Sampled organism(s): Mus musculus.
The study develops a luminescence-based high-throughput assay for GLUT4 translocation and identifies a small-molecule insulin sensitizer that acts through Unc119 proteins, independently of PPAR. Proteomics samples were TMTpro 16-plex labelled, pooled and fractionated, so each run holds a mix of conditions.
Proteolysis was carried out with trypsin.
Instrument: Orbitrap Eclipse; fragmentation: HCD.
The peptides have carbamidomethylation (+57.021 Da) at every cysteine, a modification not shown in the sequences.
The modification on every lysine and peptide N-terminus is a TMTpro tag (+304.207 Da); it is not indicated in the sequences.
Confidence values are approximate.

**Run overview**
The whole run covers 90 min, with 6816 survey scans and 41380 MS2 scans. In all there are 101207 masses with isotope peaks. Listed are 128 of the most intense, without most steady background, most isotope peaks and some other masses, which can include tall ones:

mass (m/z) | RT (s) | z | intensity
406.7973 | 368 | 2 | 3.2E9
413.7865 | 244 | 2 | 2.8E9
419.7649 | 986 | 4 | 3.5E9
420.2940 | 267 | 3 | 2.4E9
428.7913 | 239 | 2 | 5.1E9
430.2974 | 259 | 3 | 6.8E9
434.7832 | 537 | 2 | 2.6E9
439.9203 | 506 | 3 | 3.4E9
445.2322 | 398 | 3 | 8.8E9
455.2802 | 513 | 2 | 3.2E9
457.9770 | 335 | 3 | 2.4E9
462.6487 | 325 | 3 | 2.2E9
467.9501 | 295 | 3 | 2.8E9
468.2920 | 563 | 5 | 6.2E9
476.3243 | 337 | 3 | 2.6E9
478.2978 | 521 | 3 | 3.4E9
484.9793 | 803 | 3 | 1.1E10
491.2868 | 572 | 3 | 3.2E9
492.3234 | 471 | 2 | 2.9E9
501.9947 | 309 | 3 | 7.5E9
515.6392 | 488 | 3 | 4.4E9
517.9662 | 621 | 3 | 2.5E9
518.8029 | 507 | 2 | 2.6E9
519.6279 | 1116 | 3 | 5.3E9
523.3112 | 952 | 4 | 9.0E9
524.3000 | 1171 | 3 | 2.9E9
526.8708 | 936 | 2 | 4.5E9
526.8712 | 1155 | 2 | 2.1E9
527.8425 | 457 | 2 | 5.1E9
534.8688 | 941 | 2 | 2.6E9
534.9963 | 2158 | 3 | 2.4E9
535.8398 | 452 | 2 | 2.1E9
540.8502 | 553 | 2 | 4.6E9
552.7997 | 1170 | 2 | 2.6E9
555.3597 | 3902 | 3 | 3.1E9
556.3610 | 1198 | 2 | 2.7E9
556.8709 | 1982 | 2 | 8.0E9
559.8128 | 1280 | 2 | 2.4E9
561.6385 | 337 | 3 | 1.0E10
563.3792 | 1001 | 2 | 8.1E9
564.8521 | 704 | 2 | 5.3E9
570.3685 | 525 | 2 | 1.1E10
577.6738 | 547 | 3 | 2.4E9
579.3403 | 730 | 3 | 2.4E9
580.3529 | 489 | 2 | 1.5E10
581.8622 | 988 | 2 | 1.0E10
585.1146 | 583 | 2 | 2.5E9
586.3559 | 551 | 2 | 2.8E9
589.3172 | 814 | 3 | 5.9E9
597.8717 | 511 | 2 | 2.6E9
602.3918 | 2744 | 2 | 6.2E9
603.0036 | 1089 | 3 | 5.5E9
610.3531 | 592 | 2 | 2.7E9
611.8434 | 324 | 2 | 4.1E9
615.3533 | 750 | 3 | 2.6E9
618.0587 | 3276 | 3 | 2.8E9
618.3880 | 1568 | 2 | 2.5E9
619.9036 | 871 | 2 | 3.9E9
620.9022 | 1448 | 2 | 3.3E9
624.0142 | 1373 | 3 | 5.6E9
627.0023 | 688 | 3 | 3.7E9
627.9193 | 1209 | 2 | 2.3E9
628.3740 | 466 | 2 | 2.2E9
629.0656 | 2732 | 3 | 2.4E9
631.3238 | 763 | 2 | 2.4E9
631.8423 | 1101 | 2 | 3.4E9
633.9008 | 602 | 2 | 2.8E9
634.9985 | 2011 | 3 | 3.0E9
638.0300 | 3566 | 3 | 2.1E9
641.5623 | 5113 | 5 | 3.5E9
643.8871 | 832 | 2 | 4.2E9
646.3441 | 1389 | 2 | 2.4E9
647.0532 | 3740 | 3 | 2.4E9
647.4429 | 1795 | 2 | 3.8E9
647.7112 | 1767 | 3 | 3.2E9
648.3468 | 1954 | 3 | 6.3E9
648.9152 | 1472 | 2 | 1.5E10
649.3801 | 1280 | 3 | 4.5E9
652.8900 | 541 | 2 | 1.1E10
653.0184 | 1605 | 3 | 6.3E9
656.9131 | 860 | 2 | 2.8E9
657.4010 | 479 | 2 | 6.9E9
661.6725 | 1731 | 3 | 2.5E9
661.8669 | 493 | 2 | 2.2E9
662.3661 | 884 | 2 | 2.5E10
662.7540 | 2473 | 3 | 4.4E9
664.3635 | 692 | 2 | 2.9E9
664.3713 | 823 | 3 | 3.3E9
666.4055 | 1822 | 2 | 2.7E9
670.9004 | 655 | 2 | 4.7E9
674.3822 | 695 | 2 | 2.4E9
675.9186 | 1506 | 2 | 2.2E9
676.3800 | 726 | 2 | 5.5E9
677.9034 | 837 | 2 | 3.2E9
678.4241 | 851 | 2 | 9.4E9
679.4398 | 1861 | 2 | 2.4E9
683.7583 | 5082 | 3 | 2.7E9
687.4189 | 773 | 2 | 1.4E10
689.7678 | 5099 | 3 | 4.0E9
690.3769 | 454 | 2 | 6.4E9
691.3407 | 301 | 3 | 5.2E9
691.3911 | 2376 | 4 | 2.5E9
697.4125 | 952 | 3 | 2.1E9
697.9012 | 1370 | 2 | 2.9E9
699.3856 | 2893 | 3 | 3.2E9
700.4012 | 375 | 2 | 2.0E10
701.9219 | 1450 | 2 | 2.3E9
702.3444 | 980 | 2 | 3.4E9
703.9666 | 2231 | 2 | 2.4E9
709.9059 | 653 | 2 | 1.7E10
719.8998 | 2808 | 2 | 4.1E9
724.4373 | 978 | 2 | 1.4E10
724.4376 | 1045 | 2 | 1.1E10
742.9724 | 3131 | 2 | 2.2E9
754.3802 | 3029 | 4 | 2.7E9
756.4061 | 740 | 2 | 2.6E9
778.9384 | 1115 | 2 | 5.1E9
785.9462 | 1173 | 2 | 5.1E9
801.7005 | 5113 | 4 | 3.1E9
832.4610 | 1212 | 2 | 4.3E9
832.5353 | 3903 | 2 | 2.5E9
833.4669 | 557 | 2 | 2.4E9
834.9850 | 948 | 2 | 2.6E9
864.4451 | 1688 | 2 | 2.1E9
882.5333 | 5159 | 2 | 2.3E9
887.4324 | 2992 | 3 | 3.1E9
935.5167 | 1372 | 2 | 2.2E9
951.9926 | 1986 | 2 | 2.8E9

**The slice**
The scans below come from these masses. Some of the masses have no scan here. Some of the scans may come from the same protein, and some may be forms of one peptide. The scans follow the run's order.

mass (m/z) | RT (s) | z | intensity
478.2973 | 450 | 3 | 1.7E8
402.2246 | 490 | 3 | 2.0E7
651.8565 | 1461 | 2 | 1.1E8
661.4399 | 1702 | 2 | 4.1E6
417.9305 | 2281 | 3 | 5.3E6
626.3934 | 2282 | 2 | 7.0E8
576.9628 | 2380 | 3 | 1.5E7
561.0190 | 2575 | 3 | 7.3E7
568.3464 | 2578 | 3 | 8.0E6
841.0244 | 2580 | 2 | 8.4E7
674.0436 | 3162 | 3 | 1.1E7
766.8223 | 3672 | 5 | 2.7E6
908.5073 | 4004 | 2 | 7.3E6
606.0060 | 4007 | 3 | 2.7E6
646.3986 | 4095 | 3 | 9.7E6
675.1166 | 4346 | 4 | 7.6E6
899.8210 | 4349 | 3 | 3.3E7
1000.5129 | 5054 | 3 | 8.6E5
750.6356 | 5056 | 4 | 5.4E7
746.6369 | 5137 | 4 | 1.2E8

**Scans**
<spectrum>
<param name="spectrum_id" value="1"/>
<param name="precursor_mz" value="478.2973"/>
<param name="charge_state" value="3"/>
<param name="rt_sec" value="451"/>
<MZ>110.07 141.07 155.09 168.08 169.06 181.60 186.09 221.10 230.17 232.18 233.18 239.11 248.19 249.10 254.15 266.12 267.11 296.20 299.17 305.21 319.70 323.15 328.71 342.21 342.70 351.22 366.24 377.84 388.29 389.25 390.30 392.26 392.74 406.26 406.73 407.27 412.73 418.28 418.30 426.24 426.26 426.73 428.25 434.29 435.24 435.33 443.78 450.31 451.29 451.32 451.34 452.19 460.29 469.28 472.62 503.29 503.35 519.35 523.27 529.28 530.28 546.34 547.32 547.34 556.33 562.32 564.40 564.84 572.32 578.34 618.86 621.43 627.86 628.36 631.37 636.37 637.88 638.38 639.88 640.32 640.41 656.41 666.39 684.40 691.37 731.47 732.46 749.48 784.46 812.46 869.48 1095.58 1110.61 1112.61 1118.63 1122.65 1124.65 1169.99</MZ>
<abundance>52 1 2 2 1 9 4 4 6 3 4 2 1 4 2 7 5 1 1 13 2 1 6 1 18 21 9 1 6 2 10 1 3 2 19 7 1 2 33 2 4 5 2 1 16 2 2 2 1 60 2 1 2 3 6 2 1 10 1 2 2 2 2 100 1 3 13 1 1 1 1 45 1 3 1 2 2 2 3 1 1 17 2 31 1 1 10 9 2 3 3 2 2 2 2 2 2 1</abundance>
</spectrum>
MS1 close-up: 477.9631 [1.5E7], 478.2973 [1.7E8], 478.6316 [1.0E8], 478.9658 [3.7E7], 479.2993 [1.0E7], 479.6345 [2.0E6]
Peaks accounted for:
Imm-H	110.07
internal QG	186.09
internal EH-CO	239.11
internal EH-H2O	249.10
internal HQ	266.12
internal EH	267.11
internal QGI	299.17
whole tag	305.21
internal HQG	323.15
b3++	342.70
a1	390.30
b4++	406.73
b1	418.30
b5-H2O++	426.24
b5-NH3++	426.73
y1-NH3	434.29
b5++	435.24
y5++	443.78
y1	451.32
internal EHQG	452.19
precursor-NH3+++	472.62
a2	519.35
b2	547.34
y2	564.40
y3	621.43
a3	656.41
b3-H2O	666.39
b3	684.40
y4-H2O	731.47
y4-NH3	732.46
y4	749.48
a4	784.46
b4	812.46
b5	869.48
Peptide call: LEHQGIK
Reliability: 99%
Other contenders: none in contention
From: Vacuolar protein sorting-associated protein 26B (Vps26b, Q8C0E2)

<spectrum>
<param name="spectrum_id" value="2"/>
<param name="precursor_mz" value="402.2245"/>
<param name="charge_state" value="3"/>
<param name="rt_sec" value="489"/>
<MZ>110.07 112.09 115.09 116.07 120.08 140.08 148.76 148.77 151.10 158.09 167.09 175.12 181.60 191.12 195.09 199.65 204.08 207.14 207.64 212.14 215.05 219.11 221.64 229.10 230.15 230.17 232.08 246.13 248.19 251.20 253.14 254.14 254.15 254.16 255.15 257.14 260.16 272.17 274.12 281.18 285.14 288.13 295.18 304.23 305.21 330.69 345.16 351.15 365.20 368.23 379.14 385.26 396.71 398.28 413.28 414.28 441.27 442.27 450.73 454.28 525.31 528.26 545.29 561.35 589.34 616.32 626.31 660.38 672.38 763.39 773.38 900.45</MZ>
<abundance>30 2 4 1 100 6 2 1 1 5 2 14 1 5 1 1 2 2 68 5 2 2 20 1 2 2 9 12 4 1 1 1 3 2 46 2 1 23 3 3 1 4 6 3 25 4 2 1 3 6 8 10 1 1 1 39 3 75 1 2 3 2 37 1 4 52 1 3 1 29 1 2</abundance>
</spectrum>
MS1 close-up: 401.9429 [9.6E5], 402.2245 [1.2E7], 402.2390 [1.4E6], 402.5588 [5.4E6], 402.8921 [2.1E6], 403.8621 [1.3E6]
Peaks accounted for:
Imm-H	110.07
Imm-R-NH3	112.09
Imm-F	120.08
y1-NH3	158.09
y1	175.12
internal FA-CO	191.12
internal AC-CO	204.08
internal FA	219.11
b1++	221.64
internal AC	232.08
internal CL-CO	246.13
y2-H2O	254.16
y2-NH3	255.15
y2	272.17
internal CL	274.12
b2++	295.18
whole tag	305.21
b3++	330.69
internal ACL	345.16
y3-NH3	368.23
internal FAC	379.14
y3	385.26
a1	414.28
b1	442.27
y4-NH3	528.26
y4	545.29
a2	561.35
b2	589.34
y5	616.32
b3	660.38
y6	763.39
Peptide call: HFACLPR
Reliability: 99%
Other contenders: none in contention
From: Metalloproteinase inhibitor 1 (Timp1, P12032)

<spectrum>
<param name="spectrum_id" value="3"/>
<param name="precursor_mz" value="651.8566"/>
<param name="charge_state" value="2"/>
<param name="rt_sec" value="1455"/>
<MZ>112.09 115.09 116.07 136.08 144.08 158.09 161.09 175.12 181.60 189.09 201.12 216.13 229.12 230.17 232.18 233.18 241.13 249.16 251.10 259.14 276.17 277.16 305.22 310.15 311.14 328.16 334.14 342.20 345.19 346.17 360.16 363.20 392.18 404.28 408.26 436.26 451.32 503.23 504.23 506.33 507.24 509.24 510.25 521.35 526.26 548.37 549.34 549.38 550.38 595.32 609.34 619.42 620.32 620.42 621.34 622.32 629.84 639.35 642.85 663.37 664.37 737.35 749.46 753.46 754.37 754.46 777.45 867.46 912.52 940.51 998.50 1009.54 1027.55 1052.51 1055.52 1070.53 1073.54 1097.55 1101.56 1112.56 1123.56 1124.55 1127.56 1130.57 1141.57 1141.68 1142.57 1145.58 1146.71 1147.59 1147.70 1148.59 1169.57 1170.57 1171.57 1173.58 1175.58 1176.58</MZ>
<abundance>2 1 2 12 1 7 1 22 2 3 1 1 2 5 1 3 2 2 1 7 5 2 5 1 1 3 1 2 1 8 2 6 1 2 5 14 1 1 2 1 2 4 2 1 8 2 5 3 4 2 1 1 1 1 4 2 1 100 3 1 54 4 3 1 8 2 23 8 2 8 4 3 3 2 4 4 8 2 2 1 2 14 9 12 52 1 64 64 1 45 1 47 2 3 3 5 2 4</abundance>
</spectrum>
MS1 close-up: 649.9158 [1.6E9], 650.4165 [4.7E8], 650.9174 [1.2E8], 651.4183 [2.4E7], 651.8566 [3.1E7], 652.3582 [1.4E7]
Peaks accounted for:
Imm-R-NH3	112.09
Imm-Y	136.08
y1-NH3	158.09
internal ST-CO	161.09
y1	175.12
internal ST	189.09
internal ID-CO	201.12
internal ID	229.12
internal IY-CO	249.16
internal YS	251.10
y2-NH3	259.14
y2	276.17
internal IY	277.16
whole tag	305.22
internal IDI	342.20
y3-H2O	345.19
y3-NH3	346.17
y3	363.20
internal DIY	392.18
a1	408.26
b1	436.26
y4-NH3	509.24
a2	521.35
y4	526.26
b2	549.34
y5-H2O	621.34
y5-NH3	622.32
y5	639.35
precursor-H2O++	642.85
b3	664.37
y6-NH3	737.35
a4	749.46
y6	754.37
b4	777.45
y7	867.46
a5	912.52
b5	940.51
b6-H2O	1009.54
b6	1027.55
Peptide call: MIDIYSTR
Reliability: 99%
Other contenders: none in contention
From: 26S proteasome non-ATPase regulatory subunit 3 (Psmd3, P14685)

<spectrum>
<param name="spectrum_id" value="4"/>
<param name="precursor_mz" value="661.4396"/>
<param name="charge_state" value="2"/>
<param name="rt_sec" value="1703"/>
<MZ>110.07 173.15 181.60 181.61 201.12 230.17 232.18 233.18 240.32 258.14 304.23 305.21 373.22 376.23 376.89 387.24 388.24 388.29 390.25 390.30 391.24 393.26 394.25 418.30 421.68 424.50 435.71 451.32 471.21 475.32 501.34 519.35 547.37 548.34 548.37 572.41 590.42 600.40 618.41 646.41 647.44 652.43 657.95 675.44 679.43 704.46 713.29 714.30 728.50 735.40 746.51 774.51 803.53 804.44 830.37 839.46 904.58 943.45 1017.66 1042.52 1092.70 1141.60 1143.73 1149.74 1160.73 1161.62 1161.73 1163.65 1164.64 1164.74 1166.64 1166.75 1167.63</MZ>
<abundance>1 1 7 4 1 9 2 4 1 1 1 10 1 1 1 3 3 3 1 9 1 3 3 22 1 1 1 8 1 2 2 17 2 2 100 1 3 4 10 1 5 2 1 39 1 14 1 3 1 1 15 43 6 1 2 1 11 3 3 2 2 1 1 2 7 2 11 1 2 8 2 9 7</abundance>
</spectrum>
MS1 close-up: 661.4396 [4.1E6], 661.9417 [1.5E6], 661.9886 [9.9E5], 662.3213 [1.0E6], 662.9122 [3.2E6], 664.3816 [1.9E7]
Peaks accounted for:
internal TV	201.12
internal TVG	258.14
whole tag	305.21
a1	390.30
b1	418.30
y1	451.32
b2-H2O	501.34
b2	519.35
y2	548.37
a3	590.42
b3-H2O	600.40
b3	618.41
y3	647.44
precursor-H2O++	652.43
b4	675.44
y4	704.46
a5	746.51
b5	774.51
y5	803.53
y6	904.58
Peptide call: LTVGVPK
Reliability: 99%
Other contenders: none in contention
From: NAD(P) transhydrogenase, mitochondrial (Nnt, Q61941)

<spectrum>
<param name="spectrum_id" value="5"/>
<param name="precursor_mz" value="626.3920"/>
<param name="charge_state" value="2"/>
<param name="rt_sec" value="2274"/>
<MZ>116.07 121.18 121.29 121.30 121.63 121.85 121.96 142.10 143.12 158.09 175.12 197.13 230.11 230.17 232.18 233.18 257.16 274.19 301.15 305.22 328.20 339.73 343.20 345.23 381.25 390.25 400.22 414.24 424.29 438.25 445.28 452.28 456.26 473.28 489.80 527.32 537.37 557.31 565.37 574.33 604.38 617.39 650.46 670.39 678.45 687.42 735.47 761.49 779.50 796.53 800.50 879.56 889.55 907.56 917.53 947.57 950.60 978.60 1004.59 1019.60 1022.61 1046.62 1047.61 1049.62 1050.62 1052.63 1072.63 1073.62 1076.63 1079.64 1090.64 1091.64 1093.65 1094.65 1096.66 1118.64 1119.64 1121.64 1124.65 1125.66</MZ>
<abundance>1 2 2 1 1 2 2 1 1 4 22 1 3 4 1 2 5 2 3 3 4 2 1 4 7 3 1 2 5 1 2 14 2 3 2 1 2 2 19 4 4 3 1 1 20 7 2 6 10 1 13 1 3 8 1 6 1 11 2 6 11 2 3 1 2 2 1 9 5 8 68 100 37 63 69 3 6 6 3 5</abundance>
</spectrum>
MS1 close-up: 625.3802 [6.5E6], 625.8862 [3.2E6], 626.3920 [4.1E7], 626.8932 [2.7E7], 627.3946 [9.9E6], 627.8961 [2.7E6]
Peaks accounted for:
y1-NH3	158.09
y1	175.12
y2-NH3	257.16
y2	274.19
internal TQA	301.15
whole tag	305.22
y3-NH3	328.20
internal LTQ	343.20
y3	345.23
internal TQAV	400.22
internal LTQA	414.24
a1	424.29
b1	452.28
y4-NH3	456.26
y4	473.28
a2	537.37
y5-NH3	557.31
b2	565.37
y5	574.33
precursor-H2O++	617.39
a3	650.46
y6-NH3	670.39
b3	678.45
y6	687.42
b4-H2O	761.49
b4	779.50
y7	800.50
a5	879.56
b5-H2O	889.55
b5	907.56
a6	950.60
b6	978.60
Peptide call: FLLTQAVR
Reliability: 99%
Other contenders: none in contention
From: 26S proteasome non-ATPase regulatory subunit 3 (Psmd3, P14685)

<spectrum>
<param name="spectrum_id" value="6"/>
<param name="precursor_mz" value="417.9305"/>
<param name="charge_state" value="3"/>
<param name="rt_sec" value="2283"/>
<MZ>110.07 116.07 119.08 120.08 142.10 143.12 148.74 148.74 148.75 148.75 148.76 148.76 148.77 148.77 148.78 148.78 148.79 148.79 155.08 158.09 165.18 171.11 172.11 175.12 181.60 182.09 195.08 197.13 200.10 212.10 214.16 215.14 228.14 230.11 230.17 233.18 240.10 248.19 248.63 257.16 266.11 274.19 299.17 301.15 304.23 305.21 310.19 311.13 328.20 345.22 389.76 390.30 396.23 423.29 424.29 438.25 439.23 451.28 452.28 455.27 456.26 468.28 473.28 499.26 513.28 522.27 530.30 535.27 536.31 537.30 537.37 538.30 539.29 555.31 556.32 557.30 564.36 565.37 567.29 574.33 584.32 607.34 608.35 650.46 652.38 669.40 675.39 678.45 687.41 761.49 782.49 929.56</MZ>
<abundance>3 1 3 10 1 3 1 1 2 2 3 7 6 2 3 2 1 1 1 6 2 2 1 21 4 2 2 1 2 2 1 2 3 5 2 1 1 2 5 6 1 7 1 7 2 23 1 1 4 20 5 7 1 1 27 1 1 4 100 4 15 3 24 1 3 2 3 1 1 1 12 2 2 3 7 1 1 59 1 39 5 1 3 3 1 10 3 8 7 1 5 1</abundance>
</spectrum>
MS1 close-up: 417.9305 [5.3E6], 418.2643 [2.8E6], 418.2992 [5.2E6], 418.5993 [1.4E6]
The same neutral mass as scan 5, in a different charge state and at about the same time. The peaks in common include that scan's b2, b3, y1, y2, y3, y4, y5 and y6.
Peaks accounted for:
Imm-F	120.08
internal AV-CO	143.12
y1-NH3	158.09
internal AV	171.11
internal QA-CO	172.11
y1	175.12
internal LT-H2O	197.13
internal QA	200.10
internal TQ-H2O	212.10
internal LT	215.14
internal TQ	230.11
y2-NH3	257.16
y2	274.19
internal QAV	299.17
internal TQA	301.15
whole tag	305.21
y3-NH3	328.20
y3	345.22
a1	424.29
b1	452.28
y4-H2O	455.27
y4-NH3	456.26
y4	473.28
a2	537.37
y5-H2O	556.32
y5-NH3	557.30
b2	565.37
y5	574.33
a3	650.46
y6-H2O	669.40
b3	678.45
y6	687.41
b4-H2O	761.49
y7-H2O	782.49
Peptide call: FLLTQAVR
Reliability: 99%
Other contenders: none in contention
From: 26S proteasome non-ATPase regulatory subunit 3 (Psmd3, P14685)

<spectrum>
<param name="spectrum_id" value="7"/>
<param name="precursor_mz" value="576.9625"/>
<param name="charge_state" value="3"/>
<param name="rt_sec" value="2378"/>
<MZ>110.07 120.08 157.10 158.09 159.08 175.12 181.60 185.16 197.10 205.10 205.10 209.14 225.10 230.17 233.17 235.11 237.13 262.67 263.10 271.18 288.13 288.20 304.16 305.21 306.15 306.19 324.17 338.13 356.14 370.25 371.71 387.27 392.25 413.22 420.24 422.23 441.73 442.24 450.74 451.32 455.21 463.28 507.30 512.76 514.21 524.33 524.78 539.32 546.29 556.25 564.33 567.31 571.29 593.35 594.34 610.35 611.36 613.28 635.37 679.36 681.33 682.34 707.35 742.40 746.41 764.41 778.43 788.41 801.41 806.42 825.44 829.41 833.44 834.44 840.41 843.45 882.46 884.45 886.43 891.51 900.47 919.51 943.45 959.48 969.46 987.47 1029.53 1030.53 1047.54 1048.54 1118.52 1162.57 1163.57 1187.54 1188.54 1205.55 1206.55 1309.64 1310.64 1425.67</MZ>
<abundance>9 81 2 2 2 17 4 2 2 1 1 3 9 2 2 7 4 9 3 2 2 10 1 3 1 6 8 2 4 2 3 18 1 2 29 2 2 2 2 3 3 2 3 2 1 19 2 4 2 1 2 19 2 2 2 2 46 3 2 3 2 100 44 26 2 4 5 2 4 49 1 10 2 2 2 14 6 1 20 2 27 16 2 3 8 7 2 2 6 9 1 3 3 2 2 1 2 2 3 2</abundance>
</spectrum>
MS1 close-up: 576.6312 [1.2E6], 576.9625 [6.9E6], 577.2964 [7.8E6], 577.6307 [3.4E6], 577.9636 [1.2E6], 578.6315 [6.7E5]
Peaks accounted for:
Imm-H	110.07
Imm-F	120.08
y1-NH3	158.09
internal GT	159.08
y1	175.12
internal SH-CO	197.10
internal FG	205.10
internal HV-CO	209.14
internal SH	225.10
internal FD-CO	235.11
internal HV	237.13
y4++	262.67
internal FD	263.10
y2-NH3	271.18
internal FGT-H2O	288.13
y2	288.20
whole tag	305.21
internal FGT	306.15
y5++	306.19
internal SHV	324.17
internal MSH-H2O	338.13
internal MSH	356.14
y3-NH3	370.25
y6++	371.71
y3	387.27
a1	392.25
y7-H2O++	413.22
b1	420.24
y7++	422.23
y8-H2O++	441.73
y8-H2O++ isotope	442.24
y8++	450.74
internal MSHV	455.21
y4-NH3	507.30
y4	524.33
a2	539.32
b2	567.31
y5-H2O	593.35
y5-NH3	594.34
y5	611.36
b3	682.34
y6	742.40
a4	801.41
y7-H2O	825.44
b4	829.41
y7	843.45
y8-H2O	882.46
b5	886.43
y8	900.47
a6	959.48
b6-H2O	969.46
b6	987.47
y9-H2O	1029.53
y9-H2O isotope	1030.53
y9	1047.54
b7	1118.52
y10	1162.57
y10 isotope	1163.57
b8-H2O	1187.54
b8-H2O isotope	1188.54
b8	1205.55
y11	1309.64
Peptide call: DFDFGTMSHVIR
Reliability: 99%
Other contenders: none in contention
From: NAD(P) transhydrogenase, mitochondrial (Nnt, Q61941)

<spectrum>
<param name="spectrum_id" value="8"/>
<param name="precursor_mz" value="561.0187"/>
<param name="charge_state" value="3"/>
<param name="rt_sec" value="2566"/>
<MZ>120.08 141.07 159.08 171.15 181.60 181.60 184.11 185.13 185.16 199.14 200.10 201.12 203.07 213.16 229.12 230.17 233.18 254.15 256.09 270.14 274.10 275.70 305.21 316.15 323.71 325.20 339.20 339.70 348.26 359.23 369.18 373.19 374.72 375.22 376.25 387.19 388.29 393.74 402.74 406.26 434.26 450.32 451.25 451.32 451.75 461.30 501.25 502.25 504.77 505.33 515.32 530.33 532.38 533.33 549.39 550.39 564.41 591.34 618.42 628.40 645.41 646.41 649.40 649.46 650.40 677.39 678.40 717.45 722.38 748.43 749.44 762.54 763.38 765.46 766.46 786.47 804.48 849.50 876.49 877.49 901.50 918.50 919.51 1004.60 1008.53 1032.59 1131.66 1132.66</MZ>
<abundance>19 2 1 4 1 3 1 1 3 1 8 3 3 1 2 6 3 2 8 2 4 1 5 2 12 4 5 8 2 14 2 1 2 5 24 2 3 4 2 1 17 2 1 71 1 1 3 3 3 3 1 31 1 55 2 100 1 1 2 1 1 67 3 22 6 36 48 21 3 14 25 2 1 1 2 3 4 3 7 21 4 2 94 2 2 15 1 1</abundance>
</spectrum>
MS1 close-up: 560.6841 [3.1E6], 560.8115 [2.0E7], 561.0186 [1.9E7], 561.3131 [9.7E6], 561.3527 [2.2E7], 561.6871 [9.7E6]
Peaks accounted for:
internal AS-H2O	141.07
internal AS	159.08
internal VV-CO	171.15
internal LA	185.13
internal VL-CO	185.16
internal VV	199.14
internal DL-CO	201.12
internal SD	203.07
internal VL	213.16
internal DL	229.12
internal ASD-H2O	256.09
internal ASD	274.10
y2++	275.70
whole tag	305.21
internal SDL	316.15
internal LASD	387.19
a1	406.26
b1	434.26
y1	451.32
a2	505.33
b2-H2O	515.32
y2-H2O	532.38
b2	533.33
y2	550.39
a3	618.42
b3-H2O	628.40
b3	646.41
y3	649.46
b4	717.45
y4	762.54
b5-H2O	786.47
b5	804.48
b6-H2O	901.50
b6	919.51
a7	1004.60
b7	1032.59
b8	1131.66
b8 isotope	1132.66
Peptide call: EVLASDLVVK
Reliability: 99%
Other contenders: none in contention
From: NAD(P) transhydrogenase, mitochondrial (Nnt, Q61941)

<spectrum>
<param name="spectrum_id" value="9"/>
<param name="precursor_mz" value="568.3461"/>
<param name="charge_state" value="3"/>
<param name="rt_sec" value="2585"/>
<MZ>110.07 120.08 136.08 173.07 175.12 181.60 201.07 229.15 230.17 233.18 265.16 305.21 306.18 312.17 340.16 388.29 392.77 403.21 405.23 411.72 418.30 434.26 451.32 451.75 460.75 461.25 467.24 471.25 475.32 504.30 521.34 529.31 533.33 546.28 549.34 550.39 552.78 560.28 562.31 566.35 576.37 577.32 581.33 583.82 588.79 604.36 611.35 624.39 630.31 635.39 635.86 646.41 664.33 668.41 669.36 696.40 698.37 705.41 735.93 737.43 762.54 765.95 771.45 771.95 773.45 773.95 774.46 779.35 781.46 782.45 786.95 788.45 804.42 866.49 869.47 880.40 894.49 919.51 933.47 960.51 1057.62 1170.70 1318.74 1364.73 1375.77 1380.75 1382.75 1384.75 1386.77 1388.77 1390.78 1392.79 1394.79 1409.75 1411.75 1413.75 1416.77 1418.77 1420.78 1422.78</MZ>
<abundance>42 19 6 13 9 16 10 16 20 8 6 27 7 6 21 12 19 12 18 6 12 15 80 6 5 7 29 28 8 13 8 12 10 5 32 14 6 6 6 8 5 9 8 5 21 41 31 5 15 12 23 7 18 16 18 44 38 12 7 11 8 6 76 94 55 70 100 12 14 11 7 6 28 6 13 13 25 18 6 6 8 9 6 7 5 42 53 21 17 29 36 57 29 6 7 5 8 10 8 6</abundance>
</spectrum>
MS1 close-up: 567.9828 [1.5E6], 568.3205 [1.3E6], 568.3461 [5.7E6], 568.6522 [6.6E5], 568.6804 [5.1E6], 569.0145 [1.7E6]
Peaks accounted for:
whole tag	305.21
b1	434.26
y1	451.32
b2	533.33
y2	550.39
y9++	635.39
b3	646.41
y4	762.54
y7	1057.62
y8	1170.70
Peptide call: EVLASDLVVK with a sodium ion in place of a proton (+21.982 Da); the site is not settled
Reliability: 40%
Other contenders: none in contention
From: NAD(P) transhydrogenase, mitochondrial (Nnt, Q61941), if the peptide is right

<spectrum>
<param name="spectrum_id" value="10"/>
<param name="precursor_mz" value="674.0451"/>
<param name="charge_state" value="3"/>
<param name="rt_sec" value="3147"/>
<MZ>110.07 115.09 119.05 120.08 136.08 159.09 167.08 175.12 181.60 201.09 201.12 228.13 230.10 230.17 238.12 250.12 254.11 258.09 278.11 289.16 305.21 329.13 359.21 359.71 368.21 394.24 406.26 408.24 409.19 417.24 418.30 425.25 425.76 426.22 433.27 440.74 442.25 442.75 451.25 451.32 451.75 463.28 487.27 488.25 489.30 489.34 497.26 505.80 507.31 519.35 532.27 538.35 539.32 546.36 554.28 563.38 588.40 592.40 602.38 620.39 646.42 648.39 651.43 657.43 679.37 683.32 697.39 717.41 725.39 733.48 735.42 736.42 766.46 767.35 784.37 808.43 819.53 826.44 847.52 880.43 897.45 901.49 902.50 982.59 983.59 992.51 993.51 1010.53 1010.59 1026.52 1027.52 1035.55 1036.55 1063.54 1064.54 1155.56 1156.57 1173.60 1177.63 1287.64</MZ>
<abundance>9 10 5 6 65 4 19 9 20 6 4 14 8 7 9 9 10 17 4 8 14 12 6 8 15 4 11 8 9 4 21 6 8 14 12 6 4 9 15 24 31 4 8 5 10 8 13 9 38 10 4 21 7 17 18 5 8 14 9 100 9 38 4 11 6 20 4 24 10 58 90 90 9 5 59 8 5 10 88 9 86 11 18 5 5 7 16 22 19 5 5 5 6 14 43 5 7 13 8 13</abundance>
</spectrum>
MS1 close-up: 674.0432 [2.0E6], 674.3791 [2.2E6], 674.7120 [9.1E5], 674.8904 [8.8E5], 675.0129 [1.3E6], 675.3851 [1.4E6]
Peaks accounted for:
Imm-H	110.07
Imm-Y	136.08
y1	175.12
internal LN	228.13
internal NY-CO	250.12
internal NY	278.11
y2	289.16
whole tag	305.21
b1	406.26
y3-NH3	409.19
y3	426.22
b2-H2O	489.30
y8-NH3++	497.26
b2	507.31
y4	554.28
a3	592.40
b3-H2O	602.38
b3	620.39
y5	683.32
b4	733.48
y6-NH3	767.35
y6	784.37
a5	819.53
b5	847.52
y7-NH3	880.43
y7	897.45
a6	982.59
a6 isotope	983.59
y8-NH3	993.51
y8	1010.53
b6	1010.59
y9-NH3	1156.57
y9	1173.60
y10	1287.64
Peptide call: TTLLNYILTEQHNR
Reliability: 99%
Other contenders: none in contention
From: Zinc-regulated GTPase metalloprotein activator 1 (Zng1, Q8VEH6)

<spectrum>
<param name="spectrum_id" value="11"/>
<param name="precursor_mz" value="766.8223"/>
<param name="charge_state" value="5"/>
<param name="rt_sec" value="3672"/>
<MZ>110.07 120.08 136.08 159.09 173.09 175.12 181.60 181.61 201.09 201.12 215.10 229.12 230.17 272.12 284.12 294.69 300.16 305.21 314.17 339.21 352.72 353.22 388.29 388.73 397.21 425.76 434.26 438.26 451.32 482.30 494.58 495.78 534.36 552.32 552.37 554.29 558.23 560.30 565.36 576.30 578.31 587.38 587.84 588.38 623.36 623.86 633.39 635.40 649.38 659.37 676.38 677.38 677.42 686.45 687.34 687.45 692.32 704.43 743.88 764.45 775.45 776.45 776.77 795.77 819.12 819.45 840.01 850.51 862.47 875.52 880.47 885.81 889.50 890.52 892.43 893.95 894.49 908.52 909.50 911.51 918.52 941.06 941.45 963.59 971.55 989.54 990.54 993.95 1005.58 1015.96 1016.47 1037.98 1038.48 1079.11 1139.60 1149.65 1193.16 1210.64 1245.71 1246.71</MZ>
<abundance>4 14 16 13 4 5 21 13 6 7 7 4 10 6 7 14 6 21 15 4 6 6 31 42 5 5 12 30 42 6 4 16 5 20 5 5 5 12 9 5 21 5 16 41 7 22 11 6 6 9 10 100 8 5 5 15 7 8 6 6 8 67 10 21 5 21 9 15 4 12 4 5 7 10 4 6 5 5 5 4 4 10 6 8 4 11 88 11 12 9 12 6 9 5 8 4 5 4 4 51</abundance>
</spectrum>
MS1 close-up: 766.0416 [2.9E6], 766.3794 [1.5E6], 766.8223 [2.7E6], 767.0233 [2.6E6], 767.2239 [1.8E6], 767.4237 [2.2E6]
Peaks accounted for:
Imm-H	110.07
Imm-F	120.08
Imm-Y	136.08
internal AE-CO	173.09
internal AE	201.09
internal DL-CO	201.12
internal VD	215.10
internal DL	229.12
internal AAE	272.12
internal PGE	284.12
y2++	294.69
internal DLA	300.16
whole tag	305.21
internal VVD	314.17
internal PGEL	397.21
y4++	425.76
b1	434.26
y1	451.32
y5++	482.30
internal TK	534.36
b3-H2O	560.30
b3	578.31
y2	588.38
y8++	623.86
internal TTK	635.40
a4	649.38
b4-H2O	659.37
b4	677.38
y3	687.45
internal ETTK	764.45
b5	776.45
y15+++	776.77
y16+++	795.77
y17+++	819.45
y9++	840.01
y4	850.51
y18+++	862.47
b6	875.52
y11++	941.06
y5	963.59
b7	990.54
y12++	1005.58
y13++	1079.11
y7	1149.65
y16++	1193.16
b10	1245.71
y8	1246.71
Peptide call: EGSVVVDLAAEAGGNFETTKPGELYVHK
Reliability: 99%
Other contenders: none in contention
From: NAD(P) transhydrogenase, mitochondrial (Nnt, Q61941)

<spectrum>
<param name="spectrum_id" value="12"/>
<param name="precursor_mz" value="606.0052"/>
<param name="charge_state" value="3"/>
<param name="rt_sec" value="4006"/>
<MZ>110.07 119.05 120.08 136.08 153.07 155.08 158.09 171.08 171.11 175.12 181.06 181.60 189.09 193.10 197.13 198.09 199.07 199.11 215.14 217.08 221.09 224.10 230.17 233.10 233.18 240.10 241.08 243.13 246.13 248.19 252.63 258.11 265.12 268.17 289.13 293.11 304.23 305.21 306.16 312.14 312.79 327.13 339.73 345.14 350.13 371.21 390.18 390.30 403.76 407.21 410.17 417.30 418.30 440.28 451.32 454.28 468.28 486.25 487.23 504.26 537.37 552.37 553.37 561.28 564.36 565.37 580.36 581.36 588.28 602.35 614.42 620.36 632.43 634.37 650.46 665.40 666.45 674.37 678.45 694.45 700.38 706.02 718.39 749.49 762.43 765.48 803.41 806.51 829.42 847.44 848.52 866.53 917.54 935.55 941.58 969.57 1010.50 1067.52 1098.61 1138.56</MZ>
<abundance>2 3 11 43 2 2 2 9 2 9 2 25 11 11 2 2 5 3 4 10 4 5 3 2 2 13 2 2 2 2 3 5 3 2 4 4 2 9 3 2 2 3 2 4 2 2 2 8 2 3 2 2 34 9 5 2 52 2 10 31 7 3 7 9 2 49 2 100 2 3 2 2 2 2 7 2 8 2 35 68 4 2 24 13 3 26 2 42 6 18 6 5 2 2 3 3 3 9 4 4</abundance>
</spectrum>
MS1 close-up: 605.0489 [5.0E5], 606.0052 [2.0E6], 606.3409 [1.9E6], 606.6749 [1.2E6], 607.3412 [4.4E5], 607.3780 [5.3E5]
Peaks accounted for:
Imm-F	120.08
Imm-Y	136.08
y1-NH3	158.09
internal TP-CO	171.11
y1	175.12
internal GY-CO	193.10
internal LT-H2O	197.13
internal TP	199.11
internal LT	215.14
internal GY	221.09
internal TM	233.10
internal EL	243.13
y4++	252.63
internal YE-CO	265.12
y2-NH3	289.13
internal YE	293.11
whole tag	305.21
y2	306.16
internal GYE	350.13
y3-NH3	390.18
a1	390.30
y3	407.21
b1	418.30
y4-H2O	486.25
y4-NH3	487.23
y4	504.26
a2	537.37
b2	565.37
y5-NH3	588.28
a3	650.46
b3	678.45
y6-H2O	700.38
y6	718.39
b4	749.49
b5	806.51
y7-H2O	829.42
y7	847.44
a6	941.58
b6	969.57
y8	1010.50
y9	1067.52
b7	1098.61
y10	1138.56
Peptide call: LFLAGYELTPTMR
Reliability: 99%
Other contenders: none in contention
From: Vacuolar protein sorting-associated protein 26B (Vps26b, Q8C0E2)

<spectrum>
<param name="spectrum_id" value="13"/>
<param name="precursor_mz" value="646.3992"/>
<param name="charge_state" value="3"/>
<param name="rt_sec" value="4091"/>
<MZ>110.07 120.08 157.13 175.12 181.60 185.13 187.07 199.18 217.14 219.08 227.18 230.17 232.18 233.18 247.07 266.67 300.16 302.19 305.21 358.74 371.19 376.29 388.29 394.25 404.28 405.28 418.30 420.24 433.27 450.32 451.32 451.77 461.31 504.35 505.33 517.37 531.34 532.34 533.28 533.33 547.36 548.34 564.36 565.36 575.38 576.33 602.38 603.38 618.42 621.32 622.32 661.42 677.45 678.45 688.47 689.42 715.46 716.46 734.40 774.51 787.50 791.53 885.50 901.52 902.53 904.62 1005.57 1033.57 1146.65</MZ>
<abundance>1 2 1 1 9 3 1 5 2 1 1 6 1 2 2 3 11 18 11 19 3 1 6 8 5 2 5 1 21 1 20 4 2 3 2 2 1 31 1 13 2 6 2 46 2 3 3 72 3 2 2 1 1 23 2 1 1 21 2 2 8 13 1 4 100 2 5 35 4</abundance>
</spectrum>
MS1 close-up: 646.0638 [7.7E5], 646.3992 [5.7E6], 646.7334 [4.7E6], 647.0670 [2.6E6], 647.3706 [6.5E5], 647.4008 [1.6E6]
Peaks accounted for:
internal AL-CO	157.13
internal AL	185.13
internal AD	187.07
internal IL-CO	199.18
internal DM-CO	219.08
internal IL	227.18
internal DM	247.07
internal LAD	300.16
whole tag	305.21
internal ALAD	371.19
a1	405.28
b1	433.27
y1	451.32
a2	504.35
b2	532.34
y2-H2O	547.36
y2-NH3	548.34
y2	565.36
a3	575.38
b3	603.38
y3-NH3	661.42
y3	678.45
a4	688.47
b4	716.46
y4-NH3	774.51
b5	787.50
y4	791.53
b6-NH3	885.50
b6	902.53
y5	904.62
a7	1005.57
b7	1033.57
b8	1146.65
Peptide call: QVALADMILINK
Reliability: 99%
Other contenders: none in contention
From: Zinc-regulated GTPase metalloprotein activator 1 (Zng1, Q8VEH6)

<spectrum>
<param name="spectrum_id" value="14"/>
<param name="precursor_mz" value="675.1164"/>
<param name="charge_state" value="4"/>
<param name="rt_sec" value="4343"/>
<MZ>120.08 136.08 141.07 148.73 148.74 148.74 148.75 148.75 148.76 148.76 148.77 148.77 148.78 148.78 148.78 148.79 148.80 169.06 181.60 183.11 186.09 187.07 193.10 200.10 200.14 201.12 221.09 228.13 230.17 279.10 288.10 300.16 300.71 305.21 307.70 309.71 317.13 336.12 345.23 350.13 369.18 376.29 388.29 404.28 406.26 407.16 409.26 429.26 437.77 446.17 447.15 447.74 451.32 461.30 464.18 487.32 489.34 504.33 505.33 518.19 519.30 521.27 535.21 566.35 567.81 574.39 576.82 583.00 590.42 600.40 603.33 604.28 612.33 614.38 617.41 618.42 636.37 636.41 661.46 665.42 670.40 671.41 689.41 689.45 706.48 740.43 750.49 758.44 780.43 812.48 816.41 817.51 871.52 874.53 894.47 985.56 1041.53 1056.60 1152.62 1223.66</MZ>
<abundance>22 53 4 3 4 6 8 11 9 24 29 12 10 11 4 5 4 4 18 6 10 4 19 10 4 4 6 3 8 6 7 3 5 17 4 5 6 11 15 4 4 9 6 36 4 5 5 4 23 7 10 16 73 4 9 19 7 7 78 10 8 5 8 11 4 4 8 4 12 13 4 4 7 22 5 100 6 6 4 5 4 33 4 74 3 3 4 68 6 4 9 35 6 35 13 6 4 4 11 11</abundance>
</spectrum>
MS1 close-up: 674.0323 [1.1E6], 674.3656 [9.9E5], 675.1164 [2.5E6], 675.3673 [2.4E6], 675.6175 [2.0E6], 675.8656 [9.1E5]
Peaks accounted for:
Imm-Y	136.08
internal LS-H2O	183.11
internal QG	186.09
internal DA	187.07
internal GY-CO	193.10
internal AQ	200.10
internal NI-CO	200.14
internal LS	201.12
internal GY	221.09
internal NI	228.13
internal YD	279.10
internal DAL	300.16
whole tag	305.21
y2++	307.70
internal MAN	317.13
internal GYD	336.12
internal YDA	350.13
a1	376.29
b1	404.28
internal GYDA	407.16
y1	451.32
internal QGYD	464.18
b2-H2O	487.32
b2	505.33
a3	590.42
b3-H2O	600.40
y2	614.38
b3	618.42
a4	661.46
y3	671.41
b4	689.45
y4-H2O	740.43
y4	758.44
b5	817.51
y5	871.52
b6	874.53
y6	985.56
y7	1056.60
b8	1152.62
b9	1223.66
Peptide call: VTIAQGYDALSSMANISGYK
Reliability: 99%
Other contenders: none in contention
From: NAD(P) transhydrogenase, mitochondrial (Nnt, Q61941)

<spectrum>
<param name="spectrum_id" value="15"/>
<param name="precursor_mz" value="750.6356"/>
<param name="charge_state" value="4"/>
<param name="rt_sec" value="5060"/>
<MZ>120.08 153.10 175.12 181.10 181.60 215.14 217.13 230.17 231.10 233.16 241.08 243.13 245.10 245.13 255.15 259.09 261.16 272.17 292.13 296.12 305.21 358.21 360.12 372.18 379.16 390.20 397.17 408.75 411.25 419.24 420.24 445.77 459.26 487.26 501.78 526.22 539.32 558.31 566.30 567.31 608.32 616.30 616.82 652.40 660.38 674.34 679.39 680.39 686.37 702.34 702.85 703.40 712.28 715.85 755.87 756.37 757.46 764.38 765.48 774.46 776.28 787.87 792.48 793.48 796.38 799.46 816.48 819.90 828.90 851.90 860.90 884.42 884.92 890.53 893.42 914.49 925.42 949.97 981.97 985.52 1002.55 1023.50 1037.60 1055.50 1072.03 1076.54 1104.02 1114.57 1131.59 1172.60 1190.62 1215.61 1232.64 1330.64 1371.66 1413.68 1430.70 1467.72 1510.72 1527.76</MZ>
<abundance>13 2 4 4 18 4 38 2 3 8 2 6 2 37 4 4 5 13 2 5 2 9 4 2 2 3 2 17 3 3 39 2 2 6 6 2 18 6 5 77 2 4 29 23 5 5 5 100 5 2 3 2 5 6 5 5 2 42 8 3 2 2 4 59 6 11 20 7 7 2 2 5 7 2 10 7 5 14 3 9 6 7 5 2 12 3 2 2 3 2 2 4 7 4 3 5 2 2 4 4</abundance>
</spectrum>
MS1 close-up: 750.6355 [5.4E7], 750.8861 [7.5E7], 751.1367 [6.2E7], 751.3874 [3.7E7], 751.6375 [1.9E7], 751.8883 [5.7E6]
Peaks accounted for:
Imm-F	120.08
y1	175.12
internal LE-CO	215.14
internal PF-CO	217.13
internal TE	231.10
internal FL-CO	233.16
internal EE-H2O	241.08
internal LE	243.13
internal PM[Oxidation]	245.10
internal PF	245.13
y2-NH3	255.15
internal EE	259.09
internal FL	261.16
y2	272.17
whole tag	305.21
internal LPF	358.21
internal PM[Oxidation]D	360.12
internal LEE	372.18
internal FLE	390.20
y6++	408.75
y3-NH3	411.25
b1	420.24
internal PFLE	487.26
y8++	501.78
a2	539.32
y4-NH3	558.31
y9++	566.30
b2	567.31
y10-NH3++	608.32
internal PFLEE	616.30
y10++	616.82
a3	652.40
y11++	674.34
b3	680.39
y5-NH3	686.37
y5	703.40
y13-CH4SO++	764.38
a4	765.48
y13-NH3++	787.87
b4	793.48
y13++	796.38
y6-NH3	799.46
y6	816.48
y14-CH4SO++	828.90
y14-H2O++	851.90
y14++	860.90
b5	890.53
y15-CH4SO++	893.42
y7-NH3	914.49
y15++	925.42
y16-CH4SO++	949.97
y16++	981.97
y8-NH3	985.52
y8	1002.55
y17-CH4SO++	1023.50
b6	1037.60
y17++	1055.50
y18-CH4SO++	1072.03
y18++	1104.02
y9-NH3	1114.57
y9	1131.59
y10-NH3	1215.61
y10	1232.64
y11-NH3	1330.64
y12-CH4SO	1430.70
y13-CH4SO	1527.76
Peptide call: DFLLPFLEEPM[Oxidation]DTEADLQFRPR
Reliability: 99%
Other contenders: none in contention
From: 26S proteasome non-ATPase regulatory subunit 3 (Psmd3, P14685)

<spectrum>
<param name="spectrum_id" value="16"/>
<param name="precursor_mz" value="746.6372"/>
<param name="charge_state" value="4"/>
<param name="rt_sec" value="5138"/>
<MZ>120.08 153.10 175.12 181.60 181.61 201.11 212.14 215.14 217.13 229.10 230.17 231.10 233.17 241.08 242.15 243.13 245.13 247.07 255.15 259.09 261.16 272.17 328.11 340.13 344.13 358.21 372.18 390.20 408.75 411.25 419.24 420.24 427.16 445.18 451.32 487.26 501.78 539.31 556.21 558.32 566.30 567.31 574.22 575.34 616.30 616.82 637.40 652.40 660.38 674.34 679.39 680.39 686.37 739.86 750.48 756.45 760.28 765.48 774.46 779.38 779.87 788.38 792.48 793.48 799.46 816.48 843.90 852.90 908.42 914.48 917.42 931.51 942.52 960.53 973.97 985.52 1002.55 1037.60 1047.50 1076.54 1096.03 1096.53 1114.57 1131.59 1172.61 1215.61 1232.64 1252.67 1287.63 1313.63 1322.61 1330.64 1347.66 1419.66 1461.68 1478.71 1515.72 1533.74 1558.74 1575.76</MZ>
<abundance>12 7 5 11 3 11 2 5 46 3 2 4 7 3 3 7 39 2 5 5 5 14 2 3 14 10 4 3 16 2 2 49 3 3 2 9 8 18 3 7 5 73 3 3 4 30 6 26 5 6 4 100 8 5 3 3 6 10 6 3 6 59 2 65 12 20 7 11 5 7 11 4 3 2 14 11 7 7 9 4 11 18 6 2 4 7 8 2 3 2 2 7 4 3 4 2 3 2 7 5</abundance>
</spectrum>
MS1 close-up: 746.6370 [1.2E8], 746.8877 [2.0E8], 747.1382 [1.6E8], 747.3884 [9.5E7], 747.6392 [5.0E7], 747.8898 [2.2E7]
Against scan 15, this peptide measures about 15.99 Da lighter. The peaks in common include that scan's y6++, y8, y8++, y9, y9++, y10, y10++ and y11++. Shifted by that mass, divided by the ion's charge: scan 15's y13++ to 788.38, y14++ to 852.90, y15++ to 917.42, y16++ to 973.97, y17++ to 1047.50.
Peaks accounted for:
Imm-F	120.08
y1	175.12
internal PM-CO	201.11
internal LE-CO	215.14
internal PF-CO	217.13
internal PM	229.10
internal TE	231.10
internal FL-CO	233.17
internal EE-H2O	241.08
internal LQ	242.15
internal LE	243.13
internal PF	245.13
internal MD	247.07
y2-NH3	255.15
internal EE	259.09
internal FL	261.16
y2	272.17
internal PMD	344.13
internal LPF	358.21
internal LEE	372.18
internal FLE	390.20
y6++	408.75
y3-NH3	411.25
b1	420.24
internal PMDT	445.18
internal PFLE	487.26
y8++	501.78
a2	539.31
y4-NH3	558.32
y9++	566.30
b2	567.31
internal PMDTE	574.22
y4	575.34
internal PFLEE	616.30
y10++	616.82
a3	652.40
y11++	674.34
b3	680.39
y5-NH3	686.37
y12++	739.86
a4	765.48
y13-H2O++	779.38
y13-NH3++	779.87
y13++	788.38
b4	793.48
y6-NH3	799.46
y6	816.48
y14-H2O++	843.90
y14++	852.90
y15-H2O++	908.42
y7-NH3	914.48
y15++	917.42
y7	931.51
y16++	973.97
y8-NH3	985.52
y8	1002.55
b6	1037.60
y17++	1047.50
y18++	1096.03
y18++ isotope	1096.53
y9-NH3	1114.57
y9	1131.59
y10-NH3	1215.61
y10	1232.64
y11-NH3	1330.64
y11	1347.66
y12-NH3	1461.68
y12	1478.71
y13-NH3	1558.74
y13	1575.76
Peptide call: DFLLPFLEEPMDTEADLQFRPR
Reliability: 99%
Other contenders: none in contention
From: 26S proteasome non-ATPase regulatory subunit 3 (Psmd3, P14685)

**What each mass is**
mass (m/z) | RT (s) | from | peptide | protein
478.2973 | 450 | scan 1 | LEHQGIK | Vps26b
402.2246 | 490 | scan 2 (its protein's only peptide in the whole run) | HFACLPR | Timp1 (rests on one peptide)
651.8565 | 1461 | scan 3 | MIDIYSTR | Psmd3
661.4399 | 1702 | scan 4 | LTVGVPK | Nnt
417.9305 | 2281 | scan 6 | FLLTQAVR | Psmd3
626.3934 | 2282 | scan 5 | FLLTQAVR | Psmd3
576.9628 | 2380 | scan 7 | DFDFGTMSHVIR | Nnt
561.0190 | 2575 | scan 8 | EVLASDLVVK | Nnt
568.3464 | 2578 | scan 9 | EVLASDLVVK with a sodium ion in place of a proton (+21.982 Da); the site is not settled (only a guess) | Nnt, if the peptide is right
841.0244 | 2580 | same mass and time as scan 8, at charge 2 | EVLASDLVVK | Nnt
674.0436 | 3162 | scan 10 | TTLLNYILTEQHNR | Zng1
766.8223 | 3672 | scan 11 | EGSVVVDLAAEAGGNFETTKPGELYVHK | Nnt
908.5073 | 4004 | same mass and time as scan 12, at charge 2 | LFLAGYELTPTMR | Vps26b
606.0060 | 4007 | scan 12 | LFLAGYELTPTMR | Vps26b
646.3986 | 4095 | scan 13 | QVALADMILINK | Zng1
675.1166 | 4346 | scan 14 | VTIAQGYDALSSMANISGYK | Nnt
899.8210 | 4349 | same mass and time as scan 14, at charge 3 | VTIAQGYDALSSMANISGYK | Nnt
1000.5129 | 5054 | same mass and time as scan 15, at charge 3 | DFLLPFLEEPM[Oxidation]DTEADLQFRPR | Psmd3
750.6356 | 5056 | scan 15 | DFLLPFLEEPM[Oxidation]DTEADLQFRPR | Psmd3
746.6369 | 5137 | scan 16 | DFLLPFLEEPMDTEADLQFRPR | Psmd3

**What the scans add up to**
- Scans 1 and 12: 2 peptides of Vacuolar protein sorting-associated protein 26B (Vps26b, Q8C0E2). These scans cover residues 61-67 and 248-260 of its 336 residues.
- Scans 3, 5, 6, 15 and 16: 3 peptides of 26S proteasome non-ATPase regulatory subunit 3 (Psmd3, P14685). These scans cover residues 125-146, 357-364 and 459-466 of its 530 residues.
- Scans 4, 7, 8, 11 and 14: 5 peptides of NAD(P) transhydrogenase, mitochondrial (Nnt, Q61941). These scans cover residues 57-63, 118-127, 183-202, 339-366 and 413-424 of its 1086 residues. Scan 9 may belong here too.
- Scans 10 and 13: 2 peptides of Zinc-regulated GTPase metalloprotein activator 1 (Zng1, Q8VEH6). These scans cover residues 54-67 and 191-202 of its 393 residues.